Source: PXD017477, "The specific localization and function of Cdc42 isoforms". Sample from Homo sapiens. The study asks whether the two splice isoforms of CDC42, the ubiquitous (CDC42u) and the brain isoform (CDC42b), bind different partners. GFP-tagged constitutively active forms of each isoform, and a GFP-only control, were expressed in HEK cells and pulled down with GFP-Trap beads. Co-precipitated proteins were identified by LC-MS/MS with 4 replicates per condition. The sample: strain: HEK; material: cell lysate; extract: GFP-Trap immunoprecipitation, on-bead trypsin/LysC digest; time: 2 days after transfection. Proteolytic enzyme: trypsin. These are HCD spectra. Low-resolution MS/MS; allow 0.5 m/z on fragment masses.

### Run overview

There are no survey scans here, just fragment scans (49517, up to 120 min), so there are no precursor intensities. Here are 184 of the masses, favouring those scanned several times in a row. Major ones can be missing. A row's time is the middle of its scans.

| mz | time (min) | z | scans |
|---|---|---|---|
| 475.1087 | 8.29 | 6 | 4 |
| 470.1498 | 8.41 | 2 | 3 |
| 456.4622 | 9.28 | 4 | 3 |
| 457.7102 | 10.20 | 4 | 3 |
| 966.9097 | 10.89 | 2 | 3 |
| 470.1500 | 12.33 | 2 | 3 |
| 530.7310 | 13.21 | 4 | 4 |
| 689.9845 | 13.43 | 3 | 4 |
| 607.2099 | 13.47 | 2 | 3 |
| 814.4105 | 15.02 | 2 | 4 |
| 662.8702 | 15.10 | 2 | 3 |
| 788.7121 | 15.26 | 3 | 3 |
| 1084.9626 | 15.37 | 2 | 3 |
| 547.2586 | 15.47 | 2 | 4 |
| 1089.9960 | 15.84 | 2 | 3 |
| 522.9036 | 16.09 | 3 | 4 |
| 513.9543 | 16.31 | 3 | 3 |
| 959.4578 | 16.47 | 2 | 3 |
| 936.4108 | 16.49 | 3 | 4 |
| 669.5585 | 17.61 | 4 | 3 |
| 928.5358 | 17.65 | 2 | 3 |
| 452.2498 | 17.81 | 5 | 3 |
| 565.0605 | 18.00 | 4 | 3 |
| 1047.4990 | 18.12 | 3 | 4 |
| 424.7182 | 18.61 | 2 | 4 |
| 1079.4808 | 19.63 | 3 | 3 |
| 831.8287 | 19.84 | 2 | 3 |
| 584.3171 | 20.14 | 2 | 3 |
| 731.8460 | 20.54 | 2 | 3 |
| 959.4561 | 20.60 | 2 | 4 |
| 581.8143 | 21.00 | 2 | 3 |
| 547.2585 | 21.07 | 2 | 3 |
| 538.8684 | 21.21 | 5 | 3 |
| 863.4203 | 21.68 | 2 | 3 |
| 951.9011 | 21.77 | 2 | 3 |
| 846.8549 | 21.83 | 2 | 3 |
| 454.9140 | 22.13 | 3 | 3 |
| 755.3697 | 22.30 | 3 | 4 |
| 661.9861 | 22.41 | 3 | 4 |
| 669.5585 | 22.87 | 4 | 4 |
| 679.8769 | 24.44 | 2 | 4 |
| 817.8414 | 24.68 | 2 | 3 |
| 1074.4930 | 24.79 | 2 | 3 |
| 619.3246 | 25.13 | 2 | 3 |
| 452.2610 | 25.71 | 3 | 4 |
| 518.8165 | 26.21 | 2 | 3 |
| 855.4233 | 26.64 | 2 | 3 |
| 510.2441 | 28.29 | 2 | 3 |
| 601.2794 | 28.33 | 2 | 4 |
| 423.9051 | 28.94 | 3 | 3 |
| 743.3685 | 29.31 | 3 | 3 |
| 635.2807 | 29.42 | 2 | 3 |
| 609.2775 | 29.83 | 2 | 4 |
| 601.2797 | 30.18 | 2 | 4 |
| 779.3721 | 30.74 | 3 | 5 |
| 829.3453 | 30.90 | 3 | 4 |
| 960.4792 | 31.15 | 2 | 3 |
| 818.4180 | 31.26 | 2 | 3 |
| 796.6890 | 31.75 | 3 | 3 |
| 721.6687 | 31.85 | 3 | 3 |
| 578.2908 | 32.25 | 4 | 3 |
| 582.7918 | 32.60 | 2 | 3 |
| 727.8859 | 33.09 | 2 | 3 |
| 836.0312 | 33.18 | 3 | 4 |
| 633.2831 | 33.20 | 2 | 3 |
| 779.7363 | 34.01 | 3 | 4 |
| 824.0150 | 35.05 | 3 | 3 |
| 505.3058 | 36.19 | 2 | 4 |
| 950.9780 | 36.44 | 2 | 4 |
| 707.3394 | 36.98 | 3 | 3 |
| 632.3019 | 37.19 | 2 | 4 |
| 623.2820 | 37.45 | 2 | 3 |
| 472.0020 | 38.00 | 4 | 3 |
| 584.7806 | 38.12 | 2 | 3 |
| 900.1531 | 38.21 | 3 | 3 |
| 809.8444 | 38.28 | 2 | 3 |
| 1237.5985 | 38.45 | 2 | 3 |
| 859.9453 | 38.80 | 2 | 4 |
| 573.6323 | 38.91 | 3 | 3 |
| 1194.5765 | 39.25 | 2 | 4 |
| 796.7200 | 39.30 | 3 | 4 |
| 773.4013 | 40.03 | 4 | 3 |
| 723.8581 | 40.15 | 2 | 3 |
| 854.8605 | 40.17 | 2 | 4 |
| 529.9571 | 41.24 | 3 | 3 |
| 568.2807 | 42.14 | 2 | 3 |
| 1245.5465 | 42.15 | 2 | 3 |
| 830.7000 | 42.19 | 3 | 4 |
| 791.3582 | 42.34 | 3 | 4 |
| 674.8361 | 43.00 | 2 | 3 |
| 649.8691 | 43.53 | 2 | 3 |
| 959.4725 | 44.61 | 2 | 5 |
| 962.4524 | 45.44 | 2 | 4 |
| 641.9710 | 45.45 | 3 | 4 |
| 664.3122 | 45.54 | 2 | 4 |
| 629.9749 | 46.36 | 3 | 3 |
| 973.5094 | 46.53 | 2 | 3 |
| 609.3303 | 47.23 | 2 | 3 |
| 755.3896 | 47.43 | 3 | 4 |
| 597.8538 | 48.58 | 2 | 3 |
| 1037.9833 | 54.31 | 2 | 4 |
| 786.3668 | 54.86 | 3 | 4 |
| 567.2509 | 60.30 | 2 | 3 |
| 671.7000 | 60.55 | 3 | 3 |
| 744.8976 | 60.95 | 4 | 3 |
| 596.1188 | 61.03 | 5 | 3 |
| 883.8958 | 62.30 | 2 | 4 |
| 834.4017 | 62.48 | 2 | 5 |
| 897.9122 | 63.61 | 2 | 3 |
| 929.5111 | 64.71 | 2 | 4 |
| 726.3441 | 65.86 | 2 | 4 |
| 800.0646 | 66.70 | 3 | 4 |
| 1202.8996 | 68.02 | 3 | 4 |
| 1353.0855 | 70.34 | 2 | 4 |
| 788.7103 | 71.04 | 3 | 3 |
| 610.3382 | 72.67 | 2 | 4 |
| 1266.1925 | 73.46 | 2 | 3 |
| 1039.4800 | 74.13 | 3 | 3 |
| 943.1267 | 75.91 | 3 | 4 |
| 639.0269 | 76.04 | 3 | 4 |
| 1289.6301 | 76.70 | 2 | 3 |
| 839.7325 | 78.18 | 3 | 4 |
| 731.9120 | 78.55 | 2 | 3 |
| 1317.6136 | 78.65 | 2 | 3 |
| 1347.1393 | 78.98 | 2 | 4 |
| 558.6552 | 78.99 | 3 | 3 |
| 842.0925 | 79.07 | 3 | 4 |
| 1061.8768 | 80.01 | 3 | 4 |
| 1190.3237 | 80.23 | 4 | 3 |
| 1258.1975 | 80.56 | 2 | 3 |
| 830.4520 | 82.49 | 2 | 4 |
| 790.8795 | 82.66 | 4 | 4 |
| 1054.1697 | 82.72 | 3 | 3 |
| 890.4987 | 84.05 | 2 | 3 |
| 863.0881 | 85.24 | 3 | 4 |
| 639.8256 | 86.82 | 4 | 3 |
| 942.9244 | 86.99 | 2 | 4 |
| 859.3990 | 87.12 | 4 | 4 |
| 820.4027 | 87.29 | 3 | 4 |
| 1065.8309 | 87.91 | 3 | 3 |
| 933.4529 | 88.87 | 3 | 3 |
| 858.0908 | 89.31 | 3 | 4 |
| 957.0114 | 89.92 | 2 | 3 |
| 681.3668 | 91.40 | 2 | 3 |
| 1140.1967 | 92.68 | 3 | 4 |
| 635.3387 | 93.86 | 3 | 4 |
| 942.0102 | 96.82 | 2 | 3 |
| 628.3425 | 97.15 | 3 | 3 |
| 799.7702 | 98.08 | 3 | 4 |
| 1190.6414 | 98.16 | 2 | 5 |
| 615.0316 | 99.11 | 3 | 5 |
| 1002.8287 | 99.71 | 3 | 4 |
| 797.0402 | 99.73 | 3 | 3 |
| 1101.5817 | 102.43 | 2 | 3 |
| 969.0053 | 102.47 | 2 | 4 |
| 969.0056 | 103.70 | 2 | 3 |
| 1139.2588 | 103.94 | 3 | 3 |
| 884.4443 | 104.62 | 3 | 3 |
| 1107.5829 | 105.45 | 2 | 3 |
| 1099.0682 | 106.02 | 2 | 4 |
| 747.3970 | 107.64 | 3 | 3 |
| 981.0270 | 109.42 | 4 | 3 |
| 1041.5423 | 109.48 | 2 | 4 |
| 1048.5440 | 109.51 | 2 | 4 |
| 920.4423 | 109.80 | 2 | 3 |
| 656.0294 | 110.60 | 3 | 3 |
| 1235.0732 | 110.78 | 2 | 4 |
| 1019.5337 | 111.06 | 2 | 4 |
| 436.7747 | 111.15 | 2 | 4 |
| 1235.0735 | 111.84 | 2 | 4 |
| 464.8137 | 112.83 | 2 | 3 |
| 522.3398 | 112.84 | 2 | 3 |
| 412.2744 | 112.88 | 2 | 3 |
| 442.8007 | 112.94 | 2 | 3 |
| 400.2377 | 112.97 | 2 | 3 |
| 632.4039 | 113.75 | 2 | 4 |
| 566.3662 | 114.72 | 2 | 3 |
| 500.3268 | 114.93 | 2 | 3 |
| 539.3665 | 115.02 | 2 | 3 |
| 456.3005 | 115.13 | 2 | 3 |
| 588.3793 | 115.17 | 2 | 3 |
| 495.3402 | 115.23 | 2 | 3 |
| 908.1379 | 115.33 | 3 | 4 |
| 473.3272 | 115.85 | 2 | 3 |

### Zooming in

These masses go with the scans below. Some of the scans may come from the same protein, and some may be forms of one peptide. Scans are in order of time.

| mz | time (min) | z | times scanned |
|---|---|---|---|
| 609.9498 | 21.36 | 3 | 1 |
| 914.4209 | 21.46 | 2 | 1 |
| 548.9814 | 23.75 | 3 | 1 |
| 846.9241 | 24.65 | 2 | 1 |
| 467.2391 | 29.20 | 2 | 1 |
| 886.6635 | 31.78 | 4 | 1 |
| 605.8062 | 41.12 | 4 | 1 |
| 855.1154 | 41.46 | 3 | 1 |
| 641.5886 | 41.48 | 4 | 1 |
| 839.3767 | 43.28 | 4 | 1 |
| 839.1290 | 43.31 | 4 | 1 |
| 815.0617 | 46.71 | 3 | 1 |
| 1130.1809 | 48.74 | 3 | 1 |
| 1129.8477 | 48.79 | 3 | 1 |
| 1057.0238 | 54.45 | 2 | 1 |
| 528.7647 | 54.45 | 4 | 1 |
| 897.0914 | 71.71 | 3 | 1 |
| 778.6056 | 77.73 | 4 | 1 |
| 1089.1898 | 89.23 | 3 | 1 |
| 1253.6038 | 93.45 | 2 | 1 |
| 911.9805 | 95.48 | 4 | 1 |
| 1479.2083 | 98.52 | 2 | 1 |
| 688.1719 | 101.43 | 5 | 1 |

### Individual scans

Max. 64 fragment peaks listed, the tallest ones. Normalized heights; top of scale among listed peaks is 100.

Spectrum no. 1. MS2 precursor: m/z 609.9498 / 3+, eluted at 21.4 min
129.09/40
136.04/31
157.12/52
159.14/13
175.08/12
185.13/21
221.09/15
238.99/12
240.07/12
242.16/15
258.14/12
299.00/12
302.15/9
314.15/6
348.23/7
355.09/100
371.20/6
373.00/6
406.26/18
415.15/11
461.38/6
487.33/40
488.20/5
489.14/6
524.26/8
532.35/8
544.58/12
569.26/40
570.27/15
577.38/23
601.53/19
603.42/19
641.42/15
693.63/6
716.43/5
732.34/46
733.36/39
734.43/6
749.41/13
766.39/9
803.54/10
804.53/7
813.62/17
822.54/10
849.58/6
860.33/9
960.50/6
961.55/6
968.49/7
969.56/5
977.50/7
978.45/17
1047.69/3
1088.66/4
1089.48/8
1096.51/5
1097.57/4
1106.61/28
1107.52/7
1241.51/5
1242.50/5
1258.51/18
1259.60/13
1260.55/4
Annotated peaks: a2 or y1-H2O 157.12, y5 732.34, y4 569.26, Imm-Y 136.04, b2 185.13, y10 1258.51, y3 406.26, y1 175.08, y13++ 822.54, y6 860.33, b9 968.49, b3 314.15, b10 1096.51, b9 isotope 969.56
Candidate: ALEQKPDDAQYYCQR (prob. 90%)

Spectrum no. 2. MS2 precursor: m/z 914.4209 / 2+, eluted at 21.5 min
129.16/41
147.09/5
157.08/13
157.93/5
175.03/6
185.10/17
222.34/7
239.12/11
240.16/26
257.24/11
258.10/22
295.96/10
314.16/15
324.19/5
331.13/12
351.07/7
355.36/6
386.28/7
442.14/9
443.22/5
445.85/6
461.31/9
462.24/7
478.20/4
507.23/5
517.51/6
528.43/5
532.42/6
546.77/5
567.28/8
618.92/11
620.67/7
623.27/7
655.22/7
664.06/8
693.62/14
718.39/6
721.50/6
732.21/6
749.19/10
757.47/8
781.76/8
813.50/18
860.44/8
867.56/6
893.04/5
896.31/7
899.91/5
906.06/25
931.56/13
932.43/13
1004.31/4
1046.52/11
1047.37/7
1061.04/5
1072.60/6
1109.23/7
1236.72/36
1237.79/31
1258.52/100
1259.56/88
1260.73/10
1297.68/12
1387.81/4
The same neutral mass as scan 1, at another charge and at about the same time. The peaks in common include that scan's b2, b3, y1, y5, y6 and y10.
Annotated peaks: y10 1258.52, y13-H2O++ 813.50, b2 185.10, b3 314.16, y7 931.56, a2 or y1-H2O 157.08, y8 1046.52, b4 442.14, y6 860.44, y8 isotope 1047.37, y1 175.03, y5 732.21
Candidate: ALEQKPDDAQYYCQR (prob. 90%)

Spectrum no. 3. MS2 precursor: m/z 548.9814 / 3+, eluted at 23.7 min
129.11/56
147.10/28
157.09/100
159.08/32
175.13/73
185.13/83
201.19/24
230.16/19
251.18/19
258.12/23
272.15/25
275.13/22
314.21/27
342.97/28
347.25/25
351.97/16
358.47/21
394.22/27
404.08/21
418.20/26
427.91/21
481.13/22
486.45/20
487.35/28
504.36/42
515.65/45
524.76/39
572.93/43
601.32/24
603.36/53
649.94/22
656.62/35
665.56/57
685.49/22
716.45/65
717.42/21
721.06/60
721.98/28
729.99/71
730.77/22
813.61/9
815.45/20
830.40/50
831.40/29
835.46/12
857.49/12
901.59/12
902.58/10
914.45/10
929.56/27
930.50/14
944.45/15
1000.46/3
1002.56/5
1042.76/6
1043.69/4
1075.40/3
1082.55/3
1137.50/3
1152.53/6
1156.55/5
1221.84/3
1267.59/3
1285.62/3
Annotated peaks: y7 716.45, y1-H2O 129.11, y6 603.36, b7 830.40, y5 504.36, b7 isotope 831.40, y5-NH3 487.35, y1 147.10, b8 929.56, b5 601.32, y2-NH3 258.12, y2 275.13, y7 isotope 717.42, y8 815.45, b6++ 351.97, b8 isotope 930.50, b9 1042.76, y11-NH3 1156.55, b9 isotope 1043.69
Candidate: IRTTETQVLVASAQK (prob. 99%)

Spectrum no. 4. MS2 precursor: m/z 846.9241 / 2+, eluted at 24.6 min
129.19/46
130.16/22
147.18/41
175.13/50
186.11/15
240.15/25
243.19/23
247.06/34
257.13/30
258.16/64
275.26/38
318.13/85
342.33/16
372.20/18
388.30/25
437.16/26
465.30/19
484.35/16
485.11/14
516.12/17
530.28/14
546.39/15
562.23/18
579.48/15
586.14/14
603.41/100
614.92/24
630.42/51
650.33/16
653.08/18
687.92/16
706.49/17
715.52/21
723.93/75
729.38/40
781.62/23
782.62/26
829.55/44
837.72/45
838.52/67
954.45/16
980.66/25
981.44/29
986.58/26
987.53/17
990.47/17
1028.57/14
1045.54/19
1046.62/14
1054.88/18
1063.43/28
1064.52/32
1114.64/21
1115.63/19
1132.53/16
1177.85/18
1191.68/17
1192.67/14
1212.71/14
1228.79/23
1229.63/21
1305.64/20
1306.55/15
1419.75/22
Annotated peaks: b3 318.13, y12++ 723.93, y2-NH3 258.16, y5 630.42, y1-H2O 129.19, precursor-H2O++ 837.72, y1 147.18, y6 729.38, y2 275.26, b2 247.06, y2-H2O 257.13, b9 1063.43, a4 437.16, y8 986.58, y3 388.30, y10++ 614.92, y10 1228.79, y13++ 781.62, y10 isotope 1229.63, y9 1114.64, b11 1305.64, b4 465.30, b9-H2O 1045.54, b5-NH3 562.23, y8 isotope 987.53, b11 isotope 1306.55, b9-H2O isotope 1046.62
Candidate: MDAFNQEKVNQIQK (prob. 99%)

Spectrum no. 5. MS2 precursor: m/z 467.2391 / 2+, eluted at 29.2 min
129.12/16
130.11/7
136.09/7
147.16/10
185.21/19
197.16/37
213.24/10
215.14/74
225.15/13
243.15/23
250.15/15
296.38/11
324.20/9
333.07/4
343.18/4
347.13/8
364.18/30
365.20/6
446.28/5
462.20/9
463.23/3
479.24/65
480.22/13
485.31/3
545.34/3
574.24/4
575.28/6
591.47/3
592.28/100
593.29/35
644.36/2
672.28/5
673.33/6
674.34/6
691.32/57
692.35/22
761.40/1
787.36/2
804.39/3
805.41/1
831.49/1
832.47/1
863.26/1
Annotated peaks: y5 592.28, a2 215.14, y4 479.24, y6 691.32, y5 isotope 593.29, y3 364.18, b2 243.15, y6 isotope 692.35, y1-H2O 129.12, y2 250.15, y4 isotope 480.22, b2-H2O 225.15, y1 147.16, b3-H2O 324.20, y4-NH3 462.20, y3-NH3 347.13, y6-H2O 673.33, y3 isotope 365.20, y5-NH3 575.28, y5-H2O 574.24, y4-NH3 isotope 463.23, y7 804.39, b7 787.36, y7 isotope 805.41
Candidate: ELVLDNCK (prob. 90%)

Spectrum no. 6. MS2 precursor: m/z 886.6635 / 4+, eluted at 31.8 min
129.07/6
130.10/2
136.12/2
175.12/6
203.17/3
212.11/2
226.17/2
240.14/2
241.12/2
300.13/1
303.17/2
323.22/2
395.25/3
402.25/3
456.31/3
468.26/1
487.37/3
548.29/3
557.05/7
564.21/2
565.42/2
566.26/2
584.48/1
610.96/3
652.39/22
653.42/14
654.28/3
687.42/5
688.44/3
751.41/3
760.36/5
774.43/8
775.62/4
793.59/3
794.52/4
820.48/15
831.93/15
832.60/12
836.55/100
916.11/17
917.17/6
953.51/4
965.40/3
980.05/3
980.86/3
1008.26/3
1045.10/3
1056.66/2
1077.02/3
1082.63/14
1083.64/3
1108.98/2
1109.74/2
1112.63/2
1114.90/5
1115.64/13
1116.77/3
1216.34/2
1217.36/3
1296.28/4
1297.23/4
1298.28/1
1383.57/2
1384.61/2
Annotated peaks: y16++ 916.11, y27+++ 1082.63, y7 774.43, y10++ 557.05, y6 687.42, y22++ 1296.28, y7 isotope 775.62, b8 953.51, y4 487.37, b2 203.17, y6 isotope 688.44, y17++ 980.05, y8++ 456.31, y10 1112.63, y2 303.17, Imm-Y 136.12, b3 300.13
Candidate: MAPPQNQWPNYEEKPHMHTDSNHSSIAIQR (prob. 99%)

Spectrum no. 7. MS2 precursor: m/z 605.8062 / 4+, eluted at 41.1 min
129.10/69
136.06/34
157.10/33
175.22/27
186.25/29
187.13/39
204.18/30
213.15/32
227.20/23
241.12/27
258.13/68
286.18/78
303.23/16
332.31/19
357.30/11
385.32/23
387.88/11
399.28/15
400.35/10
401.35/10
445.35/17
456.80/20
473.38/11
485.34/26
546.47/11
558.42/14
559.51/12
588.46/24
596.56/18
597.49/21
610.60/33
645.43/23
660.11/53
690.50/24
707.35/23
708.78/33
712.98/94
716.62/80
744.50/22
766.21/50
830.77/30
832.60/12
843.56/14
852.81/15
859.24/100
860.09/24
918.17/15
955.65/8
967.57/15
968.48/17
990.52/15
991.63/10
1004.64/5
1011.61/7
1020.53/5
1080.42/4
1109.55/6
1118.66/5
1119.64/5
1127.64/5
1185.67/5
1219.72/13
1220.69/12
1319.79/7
Annotated peaks: y16++ 859.24, b14++ 716.62, b13++ 660.11, b15++ 766.21, y1-H2O or b3++ 157.10, y1 175.22, b5 485.34, y8++ 445.35, y18++ 968.48, b18++ 918.17, b19++ 967.57, b11++ 558.42, b13 1319.79, y11-NH3 1185.67
Candidate: QLADGSMDVVVCTLVLCSVQSPR (prob. 45%)

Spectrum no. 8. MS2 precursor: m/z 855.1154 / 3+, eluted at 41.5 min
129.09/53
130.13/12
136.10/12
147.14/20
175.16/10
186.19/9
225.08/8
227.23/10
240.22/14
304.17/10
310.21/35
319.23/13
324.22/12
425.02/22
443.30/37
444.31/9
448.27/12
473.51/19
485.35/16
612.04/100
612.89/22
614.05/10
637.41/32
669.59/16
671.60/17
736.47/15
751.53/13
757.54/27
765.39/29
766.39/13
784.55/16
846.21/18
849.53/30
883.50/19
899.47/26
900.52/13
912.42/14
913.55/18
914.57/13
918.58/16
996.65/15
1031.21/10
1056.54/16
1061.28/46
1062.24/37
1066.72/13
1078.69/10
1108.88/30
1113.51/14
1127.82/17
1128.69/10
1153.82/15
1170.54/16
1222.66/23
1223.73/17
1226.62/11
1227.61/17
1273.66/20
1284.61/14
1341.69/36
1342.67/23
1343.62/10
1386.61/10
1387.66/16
Annotated peaks: y10++ 612.04, y1-H2O 129.09, y18++ 1061.28, b4 443.30, b12 1341.69, y2 310.21, precursor-H2O+++ 849.53, b12 isotope 1342.67, y10 1222.66, y1 147.14, y7 883.50, b12++ 671.60, y10 isotope 1223.73, b20++ 1127.82, y11++ 669.59, b14++ 784.55, y8 996.65, y20++ 1153.82, y6 736.47, Imm-Y 136.10, b11 1226.62, b4 isotope 444.31
Candidate: KEGKPTIVEEDDPELFKQAVYK (prob. 90%)

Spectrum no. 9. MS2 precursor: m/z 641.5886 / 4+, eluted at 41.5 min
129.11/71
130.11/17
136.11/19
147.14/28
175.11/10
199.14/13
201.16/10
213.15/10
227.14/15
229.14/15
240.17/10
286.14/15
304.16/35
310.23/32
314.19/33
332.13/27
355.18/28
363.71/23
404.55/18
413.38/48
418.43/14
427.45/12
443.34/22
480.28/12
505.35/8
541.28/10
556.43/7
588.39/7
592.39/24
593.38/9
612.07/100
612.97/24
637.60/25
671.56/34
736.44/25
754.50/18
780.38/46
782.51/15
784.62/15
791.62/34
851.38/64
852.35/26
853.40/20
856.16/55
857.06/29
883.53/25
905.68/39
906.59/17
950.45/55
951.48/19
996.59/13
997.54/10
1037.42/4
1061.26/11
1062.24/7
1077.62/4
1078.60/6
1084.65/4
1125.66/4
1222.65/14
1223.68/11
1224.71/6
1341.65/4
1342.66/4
Same neutral mass as scan 8, in a different charge state and at about the same time. Shared peaks include scan 8's y1, y2, y6, y7, y8, y10, y10++ and y18++.
Annotated peaks: y10++ 612.07, y1-H2O 129.11, y14++ 856.16, y15++ 905.68, b12++ 671.56, y13++ 791.62, y2 310.23, y1 147.14, y7 883.53, y6 736.44, b4 443.34, Imm-Y 136.11, b7 754.50, y13-H2O++ 782.51, b14++ 784.62, y10 1222.65, y8 996.59, b8++ 427.45, y4 480.28, y10 isotope 1223.68, y18++ 1061.26, b2-H2O 240.17, b10++ 556.43, b12 1341.65, y9 1125.66, b12 isotope 1342.66
Candidate: KEGKPTIVEEDDPELFKQAVYK (prob. 99%)

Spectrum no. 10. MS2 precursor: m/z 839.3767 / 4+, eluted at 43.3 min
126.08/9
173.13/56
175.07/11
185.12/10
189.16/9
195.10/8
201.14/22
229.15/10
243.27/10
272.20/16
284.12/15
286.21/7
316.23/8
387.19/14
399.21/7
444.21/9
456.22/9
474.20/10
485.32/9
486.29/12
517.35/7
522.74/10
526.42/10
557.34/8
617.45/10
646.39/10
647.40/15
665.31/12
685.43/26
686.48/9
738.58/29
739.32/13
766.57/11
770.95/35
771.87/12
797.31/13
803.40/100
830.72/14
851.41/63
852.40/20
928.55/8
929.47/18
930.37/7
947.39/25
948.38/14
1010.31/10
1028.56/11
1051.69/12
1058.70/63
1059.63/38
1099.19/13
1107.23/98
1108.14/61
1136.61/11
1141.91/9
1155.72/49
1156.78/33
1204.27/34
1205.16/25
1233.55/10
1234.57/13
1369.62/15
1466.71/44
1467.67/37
Annotated peaks: y21+++ 803.40, y19++ 1107.23, y18++ 1058.70, y20++ or b22++ 1155.72, y20+++ 770.95, y21++ 1204.27, y19+++ 738.58, y12++ 685.43, b10 947.39, b10-H2O 929.47, b3-H2O 284.12, y12 1369.62, b10 isotope 948.38, y4 486.29, y1 175.07, y9++ or b11++ 522.74, b5 474.20, a7 646.39, y17++ 1010.31, b2 189.16, b5-H2O 456.22, y16++ 928.55, a6 517.35, b10-H2O isotope 930.37, y3 399.21
Candidate: STLGDAEASDPPPPYSDFHPNNQESTLSHSR via the M+1 peak (prob. 45%)

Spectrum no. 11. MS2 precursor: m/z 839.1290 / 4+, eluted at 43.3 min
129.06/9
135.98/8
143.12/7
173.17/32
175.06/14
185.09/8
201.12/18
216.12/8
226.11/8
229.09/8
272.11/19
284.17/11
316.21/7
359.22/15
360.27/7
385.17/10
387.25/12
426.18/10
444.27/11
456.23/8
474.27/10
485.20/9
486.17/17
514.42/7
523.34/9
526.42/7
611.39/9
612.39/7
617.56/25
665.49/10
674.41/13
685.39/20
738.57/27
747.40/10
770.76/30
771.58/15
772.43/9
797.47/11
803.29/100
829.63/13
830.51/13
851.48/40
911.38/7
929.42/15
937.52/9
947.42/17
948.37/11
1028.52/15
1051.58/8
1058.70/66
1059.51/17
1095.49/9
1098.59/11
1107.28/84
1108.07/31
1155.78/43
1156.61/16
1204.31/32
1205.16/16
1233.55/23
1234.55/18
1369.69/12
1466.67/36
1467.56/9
Annotated peaks: y21+++ 803.29, y19++ 1107.28, y18++ 1058.70, y20++ or b22++ 1155.78, y21++ 1204.31, y19+++ 738.57, y12++ 685.39, b10 947.42, y4 486.17, b4 359.22, b10-H2O 929.42, y1 175.06, b7 674.41, y12 1369.69, b3-H2O 284.17, b10 isotope 948.37, b5 474.27, b5-H2O 456.23, Imm-Y 135.98
Candidate: STLGDAEASDPPPPYSDFHPNNQESTLSHSR (prob. 90%)

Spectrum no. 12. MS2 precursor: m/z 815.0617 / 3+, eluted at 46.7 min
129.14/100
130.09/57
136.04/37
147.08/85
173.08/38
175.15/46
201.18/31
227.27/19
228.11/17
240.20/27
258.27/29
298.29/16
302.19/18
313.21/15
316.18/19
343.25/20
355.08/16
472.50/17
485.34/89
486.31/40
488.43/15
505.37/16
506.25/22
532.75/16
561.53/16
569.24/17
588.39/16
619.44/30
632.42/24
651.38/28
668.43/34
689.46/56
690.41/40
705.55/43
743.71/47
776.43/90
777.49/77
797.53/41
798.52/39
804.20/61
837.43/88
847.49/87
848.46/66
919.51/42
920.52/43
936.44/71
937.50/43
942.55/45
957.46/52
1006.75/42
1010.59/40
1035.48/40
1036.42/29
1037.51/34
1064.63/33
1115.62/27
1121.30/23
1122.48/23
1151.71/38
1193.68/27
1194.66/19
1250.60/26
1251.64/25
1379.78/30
Annotated peaks: y7 837.43, y8 936.44, b14++ 804.20, y1 175.15, b8 920.52, y8 isotope 937.50, b9 1035.48, Imm-Y 136.04, y9 1064.63, b5 619.44, b9 isotope 1036.42, y5 651.38, y19++ 1115.62, y10 1193.68, b11 1250.60, b11 isotope 1251.64, b4 506.25, y10 isotope 1194.66, y4-NH3 505.37, y9++ 532.75, b10++ 561.53, y10-H2O++ 588.39
Candidate: GRYEITAEDSQEKVADEISFR (prob. 99%)

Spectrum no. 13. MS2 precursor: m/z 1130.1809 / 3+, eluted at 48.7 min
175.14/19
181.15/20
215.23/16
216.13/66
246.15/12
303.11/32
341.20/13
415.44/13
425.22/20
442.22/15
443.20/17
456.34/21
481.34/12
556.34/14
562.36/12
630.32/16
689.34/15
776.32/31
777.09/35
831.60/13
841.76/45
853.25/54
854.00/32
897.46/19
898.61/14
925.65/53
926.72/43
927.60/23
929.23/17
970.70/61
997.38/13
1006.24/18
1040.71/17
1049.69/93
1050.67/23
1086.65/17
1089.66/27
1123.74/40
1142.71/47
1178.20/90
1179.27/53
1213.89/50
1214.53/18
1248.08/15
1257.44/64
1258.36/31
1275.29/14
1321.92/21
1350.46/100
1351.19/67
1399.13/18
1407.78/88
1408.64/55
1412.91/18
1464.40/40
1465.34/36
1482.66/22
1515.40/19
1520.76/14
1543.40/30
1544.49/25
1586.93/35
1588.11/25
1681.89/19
Annotated peaks: y27++ 1350.46, y21++ 1049.69, y23++ 1178.20, y28++ 1407.78, b2 216.13, y25++ 1257.44, y19++ 970.70, y24++ 1213.89, y22++ 1142.71, y11 1123.74, y29++ 1464.40, y32++ 1586.93, b3 303.11, y15++ 776.32, y31++ 1543.40, y26++ 1321.92, y1 175.14, b31++ 1515.40, y9 897.46, y20++ 1006.24, b5-H2O 443.20, b21++ or y21-H2O++ 1040.71, y6 630.32, b7 689.34, y25-H2O++ 1248.08, b6-H2O 556.34, y3-H2O 341.20, y11++ 562.36
Candidate: SQSGTLDGESAAWSASGEDSRGQPEGPLPSSSPR via the M+1 peak (prob. 70%) / SQSGTLDGESAAWSASGEDSRGQ[Deamidated]PEGPLPSSSPR (prob. 20%)
A deamidated peptide is hard to tell from a heavier isotope of the unmodified one.

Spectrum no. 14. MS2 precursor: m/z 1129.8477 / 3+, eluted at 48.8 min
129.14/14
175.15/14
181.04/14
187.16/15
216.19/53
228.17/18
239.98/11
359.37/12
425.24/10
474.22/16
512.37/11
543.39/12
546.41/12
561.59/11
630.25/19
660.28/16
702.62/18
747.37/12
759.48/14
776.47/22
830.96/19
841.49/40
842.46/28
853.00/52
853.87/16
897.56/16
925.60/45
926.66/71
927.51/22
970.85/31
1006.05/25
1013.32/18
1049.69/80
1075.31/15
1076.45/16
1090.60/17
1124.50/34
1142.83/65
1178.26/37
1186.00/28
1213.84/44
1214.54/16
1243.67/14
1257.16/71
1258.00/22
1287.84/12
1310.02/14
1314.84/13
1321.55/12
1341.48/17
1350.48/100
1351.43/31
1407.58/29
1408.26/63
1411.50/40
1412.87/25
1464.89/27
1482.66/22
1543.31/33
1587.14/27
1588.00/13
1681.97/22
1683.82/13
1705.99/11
Annotated peaks: y27++ 1350.48, y21++ 1049.69, y25++ 1257.16, y18++ 926.66, y22++ 1142.83, b2 216.19, y24++ 1213.84, y23++ 1178.26, y31++ 1543.31, y19++ 970.85, y28++ 1407.58, y32++ 1587.14, y14 1464.89, y20++ 1006.05, y15++ 776.47, y6 630.25, a12 1076.45, y9 897.56, y1 175.15, y26++ 1321.55, y3 359.37
Candidate: SQSGTLDGESAAWSASGEDSRGQPEGPLPSSSPR (prob. 99%)

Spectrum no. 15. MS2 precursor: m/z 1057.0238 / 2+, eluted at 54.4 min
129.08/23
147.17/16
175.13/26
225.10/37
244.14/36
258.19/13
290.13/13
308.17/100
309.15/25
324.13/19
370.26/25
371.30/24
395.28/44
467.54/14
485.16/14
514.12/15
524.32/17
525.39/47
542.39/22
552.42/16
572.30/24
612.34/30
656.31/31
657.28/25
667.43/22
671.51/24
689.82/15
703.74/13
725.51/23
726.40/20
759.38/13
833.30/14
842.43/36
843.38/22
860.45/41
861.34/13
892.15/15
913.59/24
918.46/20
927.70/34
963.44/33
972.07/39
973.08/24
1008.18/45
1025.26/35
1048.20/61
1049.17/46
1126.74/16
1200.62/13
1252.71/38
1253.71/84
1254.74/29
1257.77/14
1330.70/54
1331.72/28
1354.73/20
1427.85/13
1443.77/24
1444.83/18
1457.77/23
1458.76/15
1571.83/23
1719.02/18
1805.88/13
Annotated peaks: b3 308.17, y4 525.39, b4 395.28, b8 860.45, y11 1252.71, b8-H2O 842.43, b6 656.31, y5 612.34, y3-H2O 370.26, y8 913.59, y6 725.51, y1-H2O 129.08, b5 542.39, b5-H2O 524.32, y1 147.17, b8 isotope 861.34, b3-H2O 290.13, b7 759.38
Candidate: VAHSFNCTPIEGMLSHQLK via the M+1 peak (prob. 85%) / VAHSFN[+0.9840]CTPIEGMLSHQLK (prob. 5%)
A deamidated peptide is hard to tell from a heavier isotope of the unmodified one.

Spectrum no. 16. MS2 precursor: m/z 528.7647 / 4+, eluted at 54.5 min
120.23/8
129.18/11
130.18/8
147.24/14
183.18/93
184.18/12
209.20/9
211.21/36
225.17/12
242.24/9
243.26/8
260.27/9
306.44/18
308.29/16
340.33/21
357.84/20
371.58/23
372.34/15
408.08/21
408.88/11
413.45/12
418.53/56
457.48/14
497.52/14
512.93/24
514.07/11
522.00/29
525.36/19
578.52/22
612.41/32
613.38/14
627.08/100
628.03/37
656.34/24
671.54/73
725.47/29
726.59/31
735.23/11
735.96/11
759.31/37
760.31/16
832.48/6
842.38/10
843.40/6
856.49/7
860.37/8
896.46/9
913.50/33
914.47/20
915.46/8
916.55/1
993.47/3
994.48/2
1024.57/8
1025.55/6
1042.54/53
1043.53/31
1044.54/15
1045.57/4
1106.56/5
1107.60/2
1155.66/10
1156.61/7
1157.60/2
Annotated peaks: y11++ 627.08, y11+++ 418.53, y9 1042.54, b7 759.31, y8 913.50, y5 612.41, y9 isotope 1043.53, y9++ 522.00, y6 725.47, y9-H2O++ 512.93, b6 656.34, y10++ 578.52, y8 isotope 914.47, y4 525.36, b7 isotope 760.31, b3 308.29, y5 isotope 613.38, y8++ 457.48, y1 147.24, y1-H2O 129.18, b8-H2O 842.38, y10 1155.66, y2-H2O 242.24, y2 260.27, y8-NH3 896.46, b8 860.37, y9-H2O 1024.57, Imm-F 120.23, y10 isotope 1156.61, y7 856.49, a8 832.48
Candidate: VAHSFNCTPIEGMLSHQLK (prob. 90%)

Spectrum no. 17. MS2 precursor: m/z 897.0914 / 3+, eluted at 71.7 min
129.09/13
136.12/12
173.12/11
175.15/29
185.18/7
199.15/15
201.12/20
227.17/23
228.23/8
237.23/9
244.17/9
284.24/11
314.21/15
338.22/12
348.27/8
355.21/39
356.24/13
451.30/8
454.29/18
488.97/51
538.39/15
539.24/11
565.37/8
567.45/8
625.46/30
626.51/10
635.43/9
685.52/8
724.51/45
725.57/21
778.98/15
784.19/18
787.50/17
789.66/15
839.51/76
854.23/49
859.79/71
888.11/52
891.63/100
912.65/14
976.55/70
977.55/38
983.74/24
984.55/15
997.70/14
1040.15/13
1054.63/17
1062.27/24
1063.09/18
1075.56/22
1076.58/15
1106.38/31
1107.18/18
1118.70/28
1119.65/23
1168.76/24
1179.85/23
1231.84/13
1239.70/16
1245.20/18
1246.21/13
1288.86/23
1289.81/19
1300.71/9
Annotated peaks: y7 839.51, y22+++ 859.79, y8 976.55, y8++ 488.97, y6 724.51, y8 isotope 977.55, y5 625.46, y1 175.15, b17++ 983.74, y22++ 1288.86, y9 1075.56, y6 isotope 725.57, b2 201.12, y21++ 1245.20, y4 538.39, Imm-Y 136.12, y2 338.22, a2 173.12, y5 isotope 626.51, b3 348.27, y3 451.30
Candidate: ISM[+15.9949]FCHVEPE[-18.0106]QVICVHDVSSIYR (prob. 15%) / ISM[+15.9949]FCHVE[-18.0106]PEQVICVHDVSSIYR (prob. 15%)
These differ only in where the modification sits.

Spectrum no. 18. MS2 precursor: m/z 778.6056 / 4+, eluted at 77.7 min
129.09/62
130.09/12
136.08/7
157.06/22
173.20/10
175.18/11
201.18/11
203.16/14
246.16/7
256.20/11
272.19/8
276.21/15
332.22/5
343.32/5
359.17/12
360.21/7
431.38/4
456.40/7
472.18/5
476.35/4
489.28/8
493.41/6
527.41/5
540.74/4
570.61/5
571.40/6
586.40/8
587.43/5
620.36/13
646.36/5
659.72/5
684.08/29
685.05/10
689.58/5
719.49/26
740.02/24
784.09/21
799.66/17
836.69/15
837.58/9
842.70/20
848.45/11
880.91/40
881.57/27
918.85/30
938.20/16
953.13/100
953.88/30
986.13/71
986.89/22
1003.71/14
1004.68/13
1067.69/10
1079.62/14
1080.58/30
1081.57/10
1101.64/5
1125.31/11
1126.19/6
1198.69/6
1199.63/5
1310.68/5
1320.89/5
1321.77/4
Annotated peaks: y24+++ 953.13, y25+++ 986.13, a2 129.09, y22+++ 880.91, y23+++ 918.85, y9-H2O 1080.58, y6 719.49, b2 157.06, y21+++ 842.70, y20+++ 799.66, y16++ 938.20, y17++ 1003.71, y5 620.36, b4 359.17, y7 848.45, b3 256.20, y19++ 1125.31, y1 175.18, y9-H2O isotope 1081.57, y18++ 1067.69, y4 489.28, y8++ 493.41, y20++ 1198.69, y22++ 1320.89, y3-NH3 343.32
Candidate: GVVCIDEFDKMSDMDRTAIHEVMEQGR (prob. 90%)

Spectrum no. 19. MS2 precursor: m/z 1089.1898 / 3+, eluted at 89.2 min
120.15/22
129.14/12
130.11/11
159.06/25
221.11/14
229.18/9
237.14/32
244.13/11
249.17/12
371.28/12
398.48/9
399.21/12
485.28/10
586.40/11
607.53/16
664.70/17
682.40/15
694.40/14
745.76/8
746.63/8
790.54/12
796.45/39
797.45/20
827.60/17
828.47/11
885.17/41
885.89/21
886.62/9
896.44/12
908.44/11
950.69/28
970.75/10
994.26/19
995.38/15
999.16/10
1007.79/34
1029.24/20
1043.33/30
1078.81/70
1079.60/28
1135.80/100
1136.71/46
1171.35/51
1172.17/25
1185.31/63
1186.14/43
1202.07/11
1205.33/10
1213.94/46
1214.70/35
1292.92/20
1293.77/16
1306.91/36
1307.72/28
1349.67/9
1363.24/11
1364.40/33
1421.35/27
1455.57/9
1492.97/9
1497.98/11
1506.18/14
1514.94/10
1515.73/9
Annotated peaks: b19++ 1135.80, b18++ 1078.81, b20++ 1185.31, b21++ or b10 1213.94, b14++ 885.17, b22++ 1306.91, b16++ 1007.79, y2 237.14, b17++ 1043.33, b15++ 950.69, Imm-W 159.06, Imm-F 120.15, b11++ 664.70, b13++ 827.60, b10++ 607.53, b6 682.40, b20+++ 790.54, y8 896.44, b26++ 1514.94, y23++ 1349.67, b12++ 745.76
Candidate: LRISPDRVYINYYDMNAANVGWNNSTFA via the M+1 peak (prob. 60%) / LRISPDRVYINYYDMN[Deamidated]AANVGWNNSTFA (prob. 15%) / LRISPDRVYIN[Deamidated]YYDMNAANVGWNNSTFA (prob. 5%) / LRISPDRVYINYYDMNAAN[Deamidated]VGWNNSTFA (prob. 5%)

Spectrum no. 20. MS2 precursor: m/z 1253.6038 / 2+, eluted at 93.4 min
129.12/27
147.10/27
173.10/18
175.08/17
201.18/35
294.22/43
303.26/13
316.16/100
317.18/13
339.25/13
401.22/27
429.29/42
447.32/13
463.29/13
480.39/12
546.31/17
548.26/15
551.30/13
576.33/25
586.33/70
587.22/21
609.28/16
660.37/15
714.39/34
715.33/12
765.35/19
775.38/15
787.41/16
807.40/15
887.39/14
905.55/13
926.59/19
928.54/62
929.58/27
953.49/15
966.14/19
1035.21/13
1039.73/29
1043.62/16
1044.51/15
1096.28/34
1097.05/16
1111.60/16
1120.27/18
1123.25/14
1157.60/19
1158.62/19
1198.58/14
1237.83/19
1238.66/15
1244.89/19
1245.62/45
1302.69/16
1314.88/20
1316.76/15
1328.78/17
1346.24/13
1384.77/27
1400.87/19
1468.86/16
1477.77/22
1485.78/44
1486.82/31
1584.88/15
Annotated peaks: b3 316.16, y7 928.54, y12 1485.78, y2 294.22, b4 429.29, b2 201.18, y18++ 1096.28, y12 isotope 1486.82, y17++ 1039.73, a4 401.22, y7 isotope 929.58, y11 1384.77, y1 147.10, y1-H2O 129.12, b5 576.33, precursor-H2O++ 1244.89, y16++ 966.14, a7 or y6 765.35, y9 1157.60, a2 173.10, y8 1043.62, y5 609.28, b7-H2O 775.38, a5 548.26, y13 1584.88, y4-NH3 463.29, b8-NH3 905.55, y4 480.39
Candidate: SLDLFNCEVTNLNDYRESVFK (prob. 90%)

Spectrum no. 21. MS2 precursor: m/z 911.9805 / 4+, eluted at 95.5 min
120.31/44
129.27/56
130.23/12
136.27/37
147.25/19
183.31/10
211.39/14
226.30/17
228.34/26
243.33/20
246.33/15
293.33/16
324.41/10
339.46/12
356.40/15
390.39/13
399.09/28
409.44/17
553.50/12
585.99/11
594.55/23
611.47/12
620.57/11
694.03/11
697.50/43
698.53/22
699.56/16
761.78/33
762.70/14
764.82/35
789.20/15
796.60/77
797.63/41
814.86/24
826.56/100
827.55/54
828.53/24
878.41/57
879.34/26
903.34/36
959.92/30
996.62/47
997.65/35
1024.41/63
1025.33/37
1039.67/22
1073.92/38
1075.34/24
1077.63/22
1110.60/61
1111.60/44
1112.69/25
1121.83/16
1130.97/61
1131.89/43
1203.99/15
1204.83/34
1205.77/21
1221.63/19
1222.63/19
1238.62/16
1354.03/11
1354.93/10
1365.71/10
Annotated peaks: y8 826.56, b17++ 1024.41, y11 1110.60, b19++ 1130.97, b15++ 878.41, y1-H2O 129.27, y8 isotope 827.55, y10 996.62, Imm-F 120.31, y11 isotope 1111.60, y7 697.50, b18++ 1073.92, Imm-Y 136.27, b13++ 764.82, y10 isotope 997.65, b10 1204.83, b16++ 959.92, b2 or y2-H2O 228.34, y6 594.55, y7 isotope 698.53, b10 isotope 1205.77, y1 147.25, y3 409.44, b19-H2O++ 1121.83, y12 1238.62, b3 356.40, y2 246.33, b23++ 1354.03
Candidate: LNKPFLFDTKPLIVQYEVNFQNGIECGGAYVK (prob. 90%)

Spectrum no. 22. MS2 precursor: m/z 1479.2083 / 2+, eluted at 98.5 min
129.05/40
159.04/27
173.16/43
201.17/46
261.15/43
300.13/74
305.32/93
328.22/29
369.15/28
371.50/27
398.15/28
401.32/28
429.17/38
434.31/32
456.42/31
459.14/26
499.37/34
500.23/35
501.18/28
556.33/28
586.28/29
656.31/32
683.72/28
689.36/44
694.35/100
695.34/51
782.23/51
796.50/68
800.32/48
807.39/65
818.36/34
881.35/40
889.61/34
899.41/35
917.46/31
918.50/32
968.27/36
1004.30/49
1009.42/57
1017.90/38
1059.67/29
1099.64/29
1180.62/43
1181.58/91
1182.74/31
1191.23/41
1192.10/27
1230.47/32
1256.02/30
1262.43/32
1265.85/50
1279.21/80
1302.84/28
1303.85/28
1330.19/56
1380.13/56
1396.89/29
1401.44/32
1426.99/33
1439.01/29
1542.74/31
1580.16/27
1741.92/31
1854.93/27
Annotated peaks: y6 694.35, y3 305.32, y11 1181.58, b3 300.13, y7 807.39, y9 1009.42, y6 isotope 695.34, b11 1004.30, b9-H2O 800.32, b2 201.17, a2 173.16, y1-H2O 129.05, b4 429.17, b5 500.23, b10-H2O 899.41, b9 818.36, b7-H2O 656.31, y4 434.31, y16 1741.92, b10 917.46, y11 isotope 1182.74, y25-H2O++ 1256.02, a4 401.32, y17 1854.93
Candidate: SLVEASSSGVSVLSLCEKGDAMIMEETGK (prob. 90%)

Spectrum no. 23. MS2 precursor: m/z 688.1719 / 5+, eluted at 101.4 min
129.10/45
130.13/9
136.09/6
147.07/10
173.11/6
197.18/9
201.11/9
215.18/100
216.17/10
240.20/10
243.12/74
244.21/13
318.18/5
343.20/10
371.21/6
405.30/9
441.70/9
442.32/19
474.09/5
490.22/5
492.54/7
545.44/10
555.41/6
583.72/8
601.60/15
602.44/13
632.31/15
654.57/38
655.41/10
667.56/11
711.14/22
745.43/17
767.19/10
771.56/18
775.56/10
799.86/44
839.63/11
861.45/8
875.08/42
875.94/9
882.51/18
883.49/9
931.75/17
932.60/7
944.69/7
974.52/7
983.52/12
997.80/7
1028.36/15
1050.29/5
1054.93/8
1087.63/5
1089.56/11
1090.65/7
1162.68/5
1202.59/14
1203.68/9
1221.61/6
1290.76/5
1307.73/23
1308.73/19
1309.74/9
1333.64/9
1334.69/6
Annotated peaks: a2 215.18, b2 243.12, y1-H2O 129.10, y16++ 875.08, y12++ 654.57, y12 1307.73, y13++ or b19+++ 711.14, y12 isotope 1308.73, y8 882.51, y17++ 931.75, y7 745.43, y6 632.31, y9 983.52, y15++ 839.63, y1 147.07, y4 405.30, y8 isotope 883.49, y8++ 441.70, y19++ 1054.93, y16+++ 583.72, y9++ 492.54, y12-NH3 1290.76, y3 318.18
Candidate: LELSENRIFGGLDMLAEKLPNLTHLNLSGNK (prob. 99%)

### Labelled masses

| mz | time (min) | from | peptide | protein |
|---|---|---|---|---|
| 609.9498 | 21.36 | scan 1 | ALEQKPDDAQYYCQR | SUGT1 |
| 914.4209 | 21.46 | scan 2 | ALEQKPDDAQYYCQR | SUGT1 |
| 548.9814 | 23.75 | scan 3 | IRTTETQVLVASAQK | HARS1 |
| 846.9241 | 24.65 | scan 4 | MDAFNQEKVNQIQK | BIN3 |
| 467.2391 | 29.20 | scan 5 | ELVLDNCK | ANP32B |
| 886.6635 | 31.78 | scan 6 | MAPPQNQWPNYEEKPHMHTDSNHSSIAIQR | AFDN |
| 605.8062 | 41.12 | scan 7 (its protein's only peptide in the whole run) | QLADGSMDVVVCTLVLCSVQSPR (only a guess) | TMT1B, if the peptide is right (rests on one peptide) |
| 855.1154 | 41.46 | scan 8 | KEGKPTIVEEDDPELFKQAVYK | DNAJC8 |
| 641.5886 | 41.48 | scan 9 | KEGKPTIVEEDDPELFKQAVYK | DNAJC8 |
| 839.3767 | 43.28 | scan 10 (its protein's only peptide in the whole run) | STLGDAEASDPPPPYSDFHPNNQESTLSHSR via the M+1 peak (only a guess) | ABRAXAS2, if the peptide is right (rests on one peptide) |
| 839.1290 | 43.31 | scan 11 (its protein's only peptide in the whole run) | STLGDAEASDPPPPYSDFHPNNQESTLSHSR | ABRAXAS2 (rests on one peptide) |
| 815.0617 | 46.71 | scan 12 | GRYEITAEDSQEKVADEISFR | PHAX |
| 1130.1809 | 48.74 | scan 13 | SQSGTLDGESAAWSASGEDSRGQPEGPLPSSSPR via the M+1 peak (uncertain) | TSC2 |
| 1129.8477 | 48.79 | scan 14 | SQSGTLDGESAAWSASGEDSRGQPEGPLPSSSPR | TSC2 |
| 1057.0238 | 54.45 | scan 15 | VAHSFNCTPIEGMLSHQLK via the M+1 peak | PA2G4 |
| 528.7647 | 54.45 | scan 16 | VAHSFNCTPIEGMLSHQLK | PA2G4 |
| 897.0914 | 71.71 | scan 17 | ISM[+15.9949]FCHVEPE[-18.0106]QVICVHDVSSIYR (only a guess) | CTPS1, if the peptide is right |
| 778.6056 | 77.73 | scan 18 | GVVCIDEFDKMSDMDRTAIHEVMEQGR | MCM3 |
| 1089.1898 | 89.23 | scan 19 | LRISPDRVYINYYDMNAANVGWNNSTFA via the M+1 peak (modification uncertain) | MIF |
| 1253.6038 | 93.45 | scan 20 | SLDLFNCEVTNLNDYRESVFK | ANP32B |
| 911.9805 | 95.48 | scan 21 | LNKPFLFDTKPLIVQYEVNFQNGIECGGAYVK | CANX |
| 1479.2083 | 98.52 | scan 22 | SLVEASSSGVSVLSLCEKGDAMIMEETGK | PA2G4 |
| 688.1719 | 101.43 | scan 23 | LELSENRIFGGLDMLAEKLPNLTHLNLSGNK | ANP32B |

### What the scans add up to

- Scans 5, 20 and 23: 3 peptides of Acidic leucine-rich nuclear phosphoprotein 32 family member B (ANP32B, Q92688). These scans cover residues 21-28, 69-99 and 117-137 of its 251 residues.
- Scans 15, 16 and 22: 2 peptides of Proliferation-associated protein 2G4 (PA2G4, Q9UQ80). These scans cover residues 34-62 and 173-191 of its 394 residues.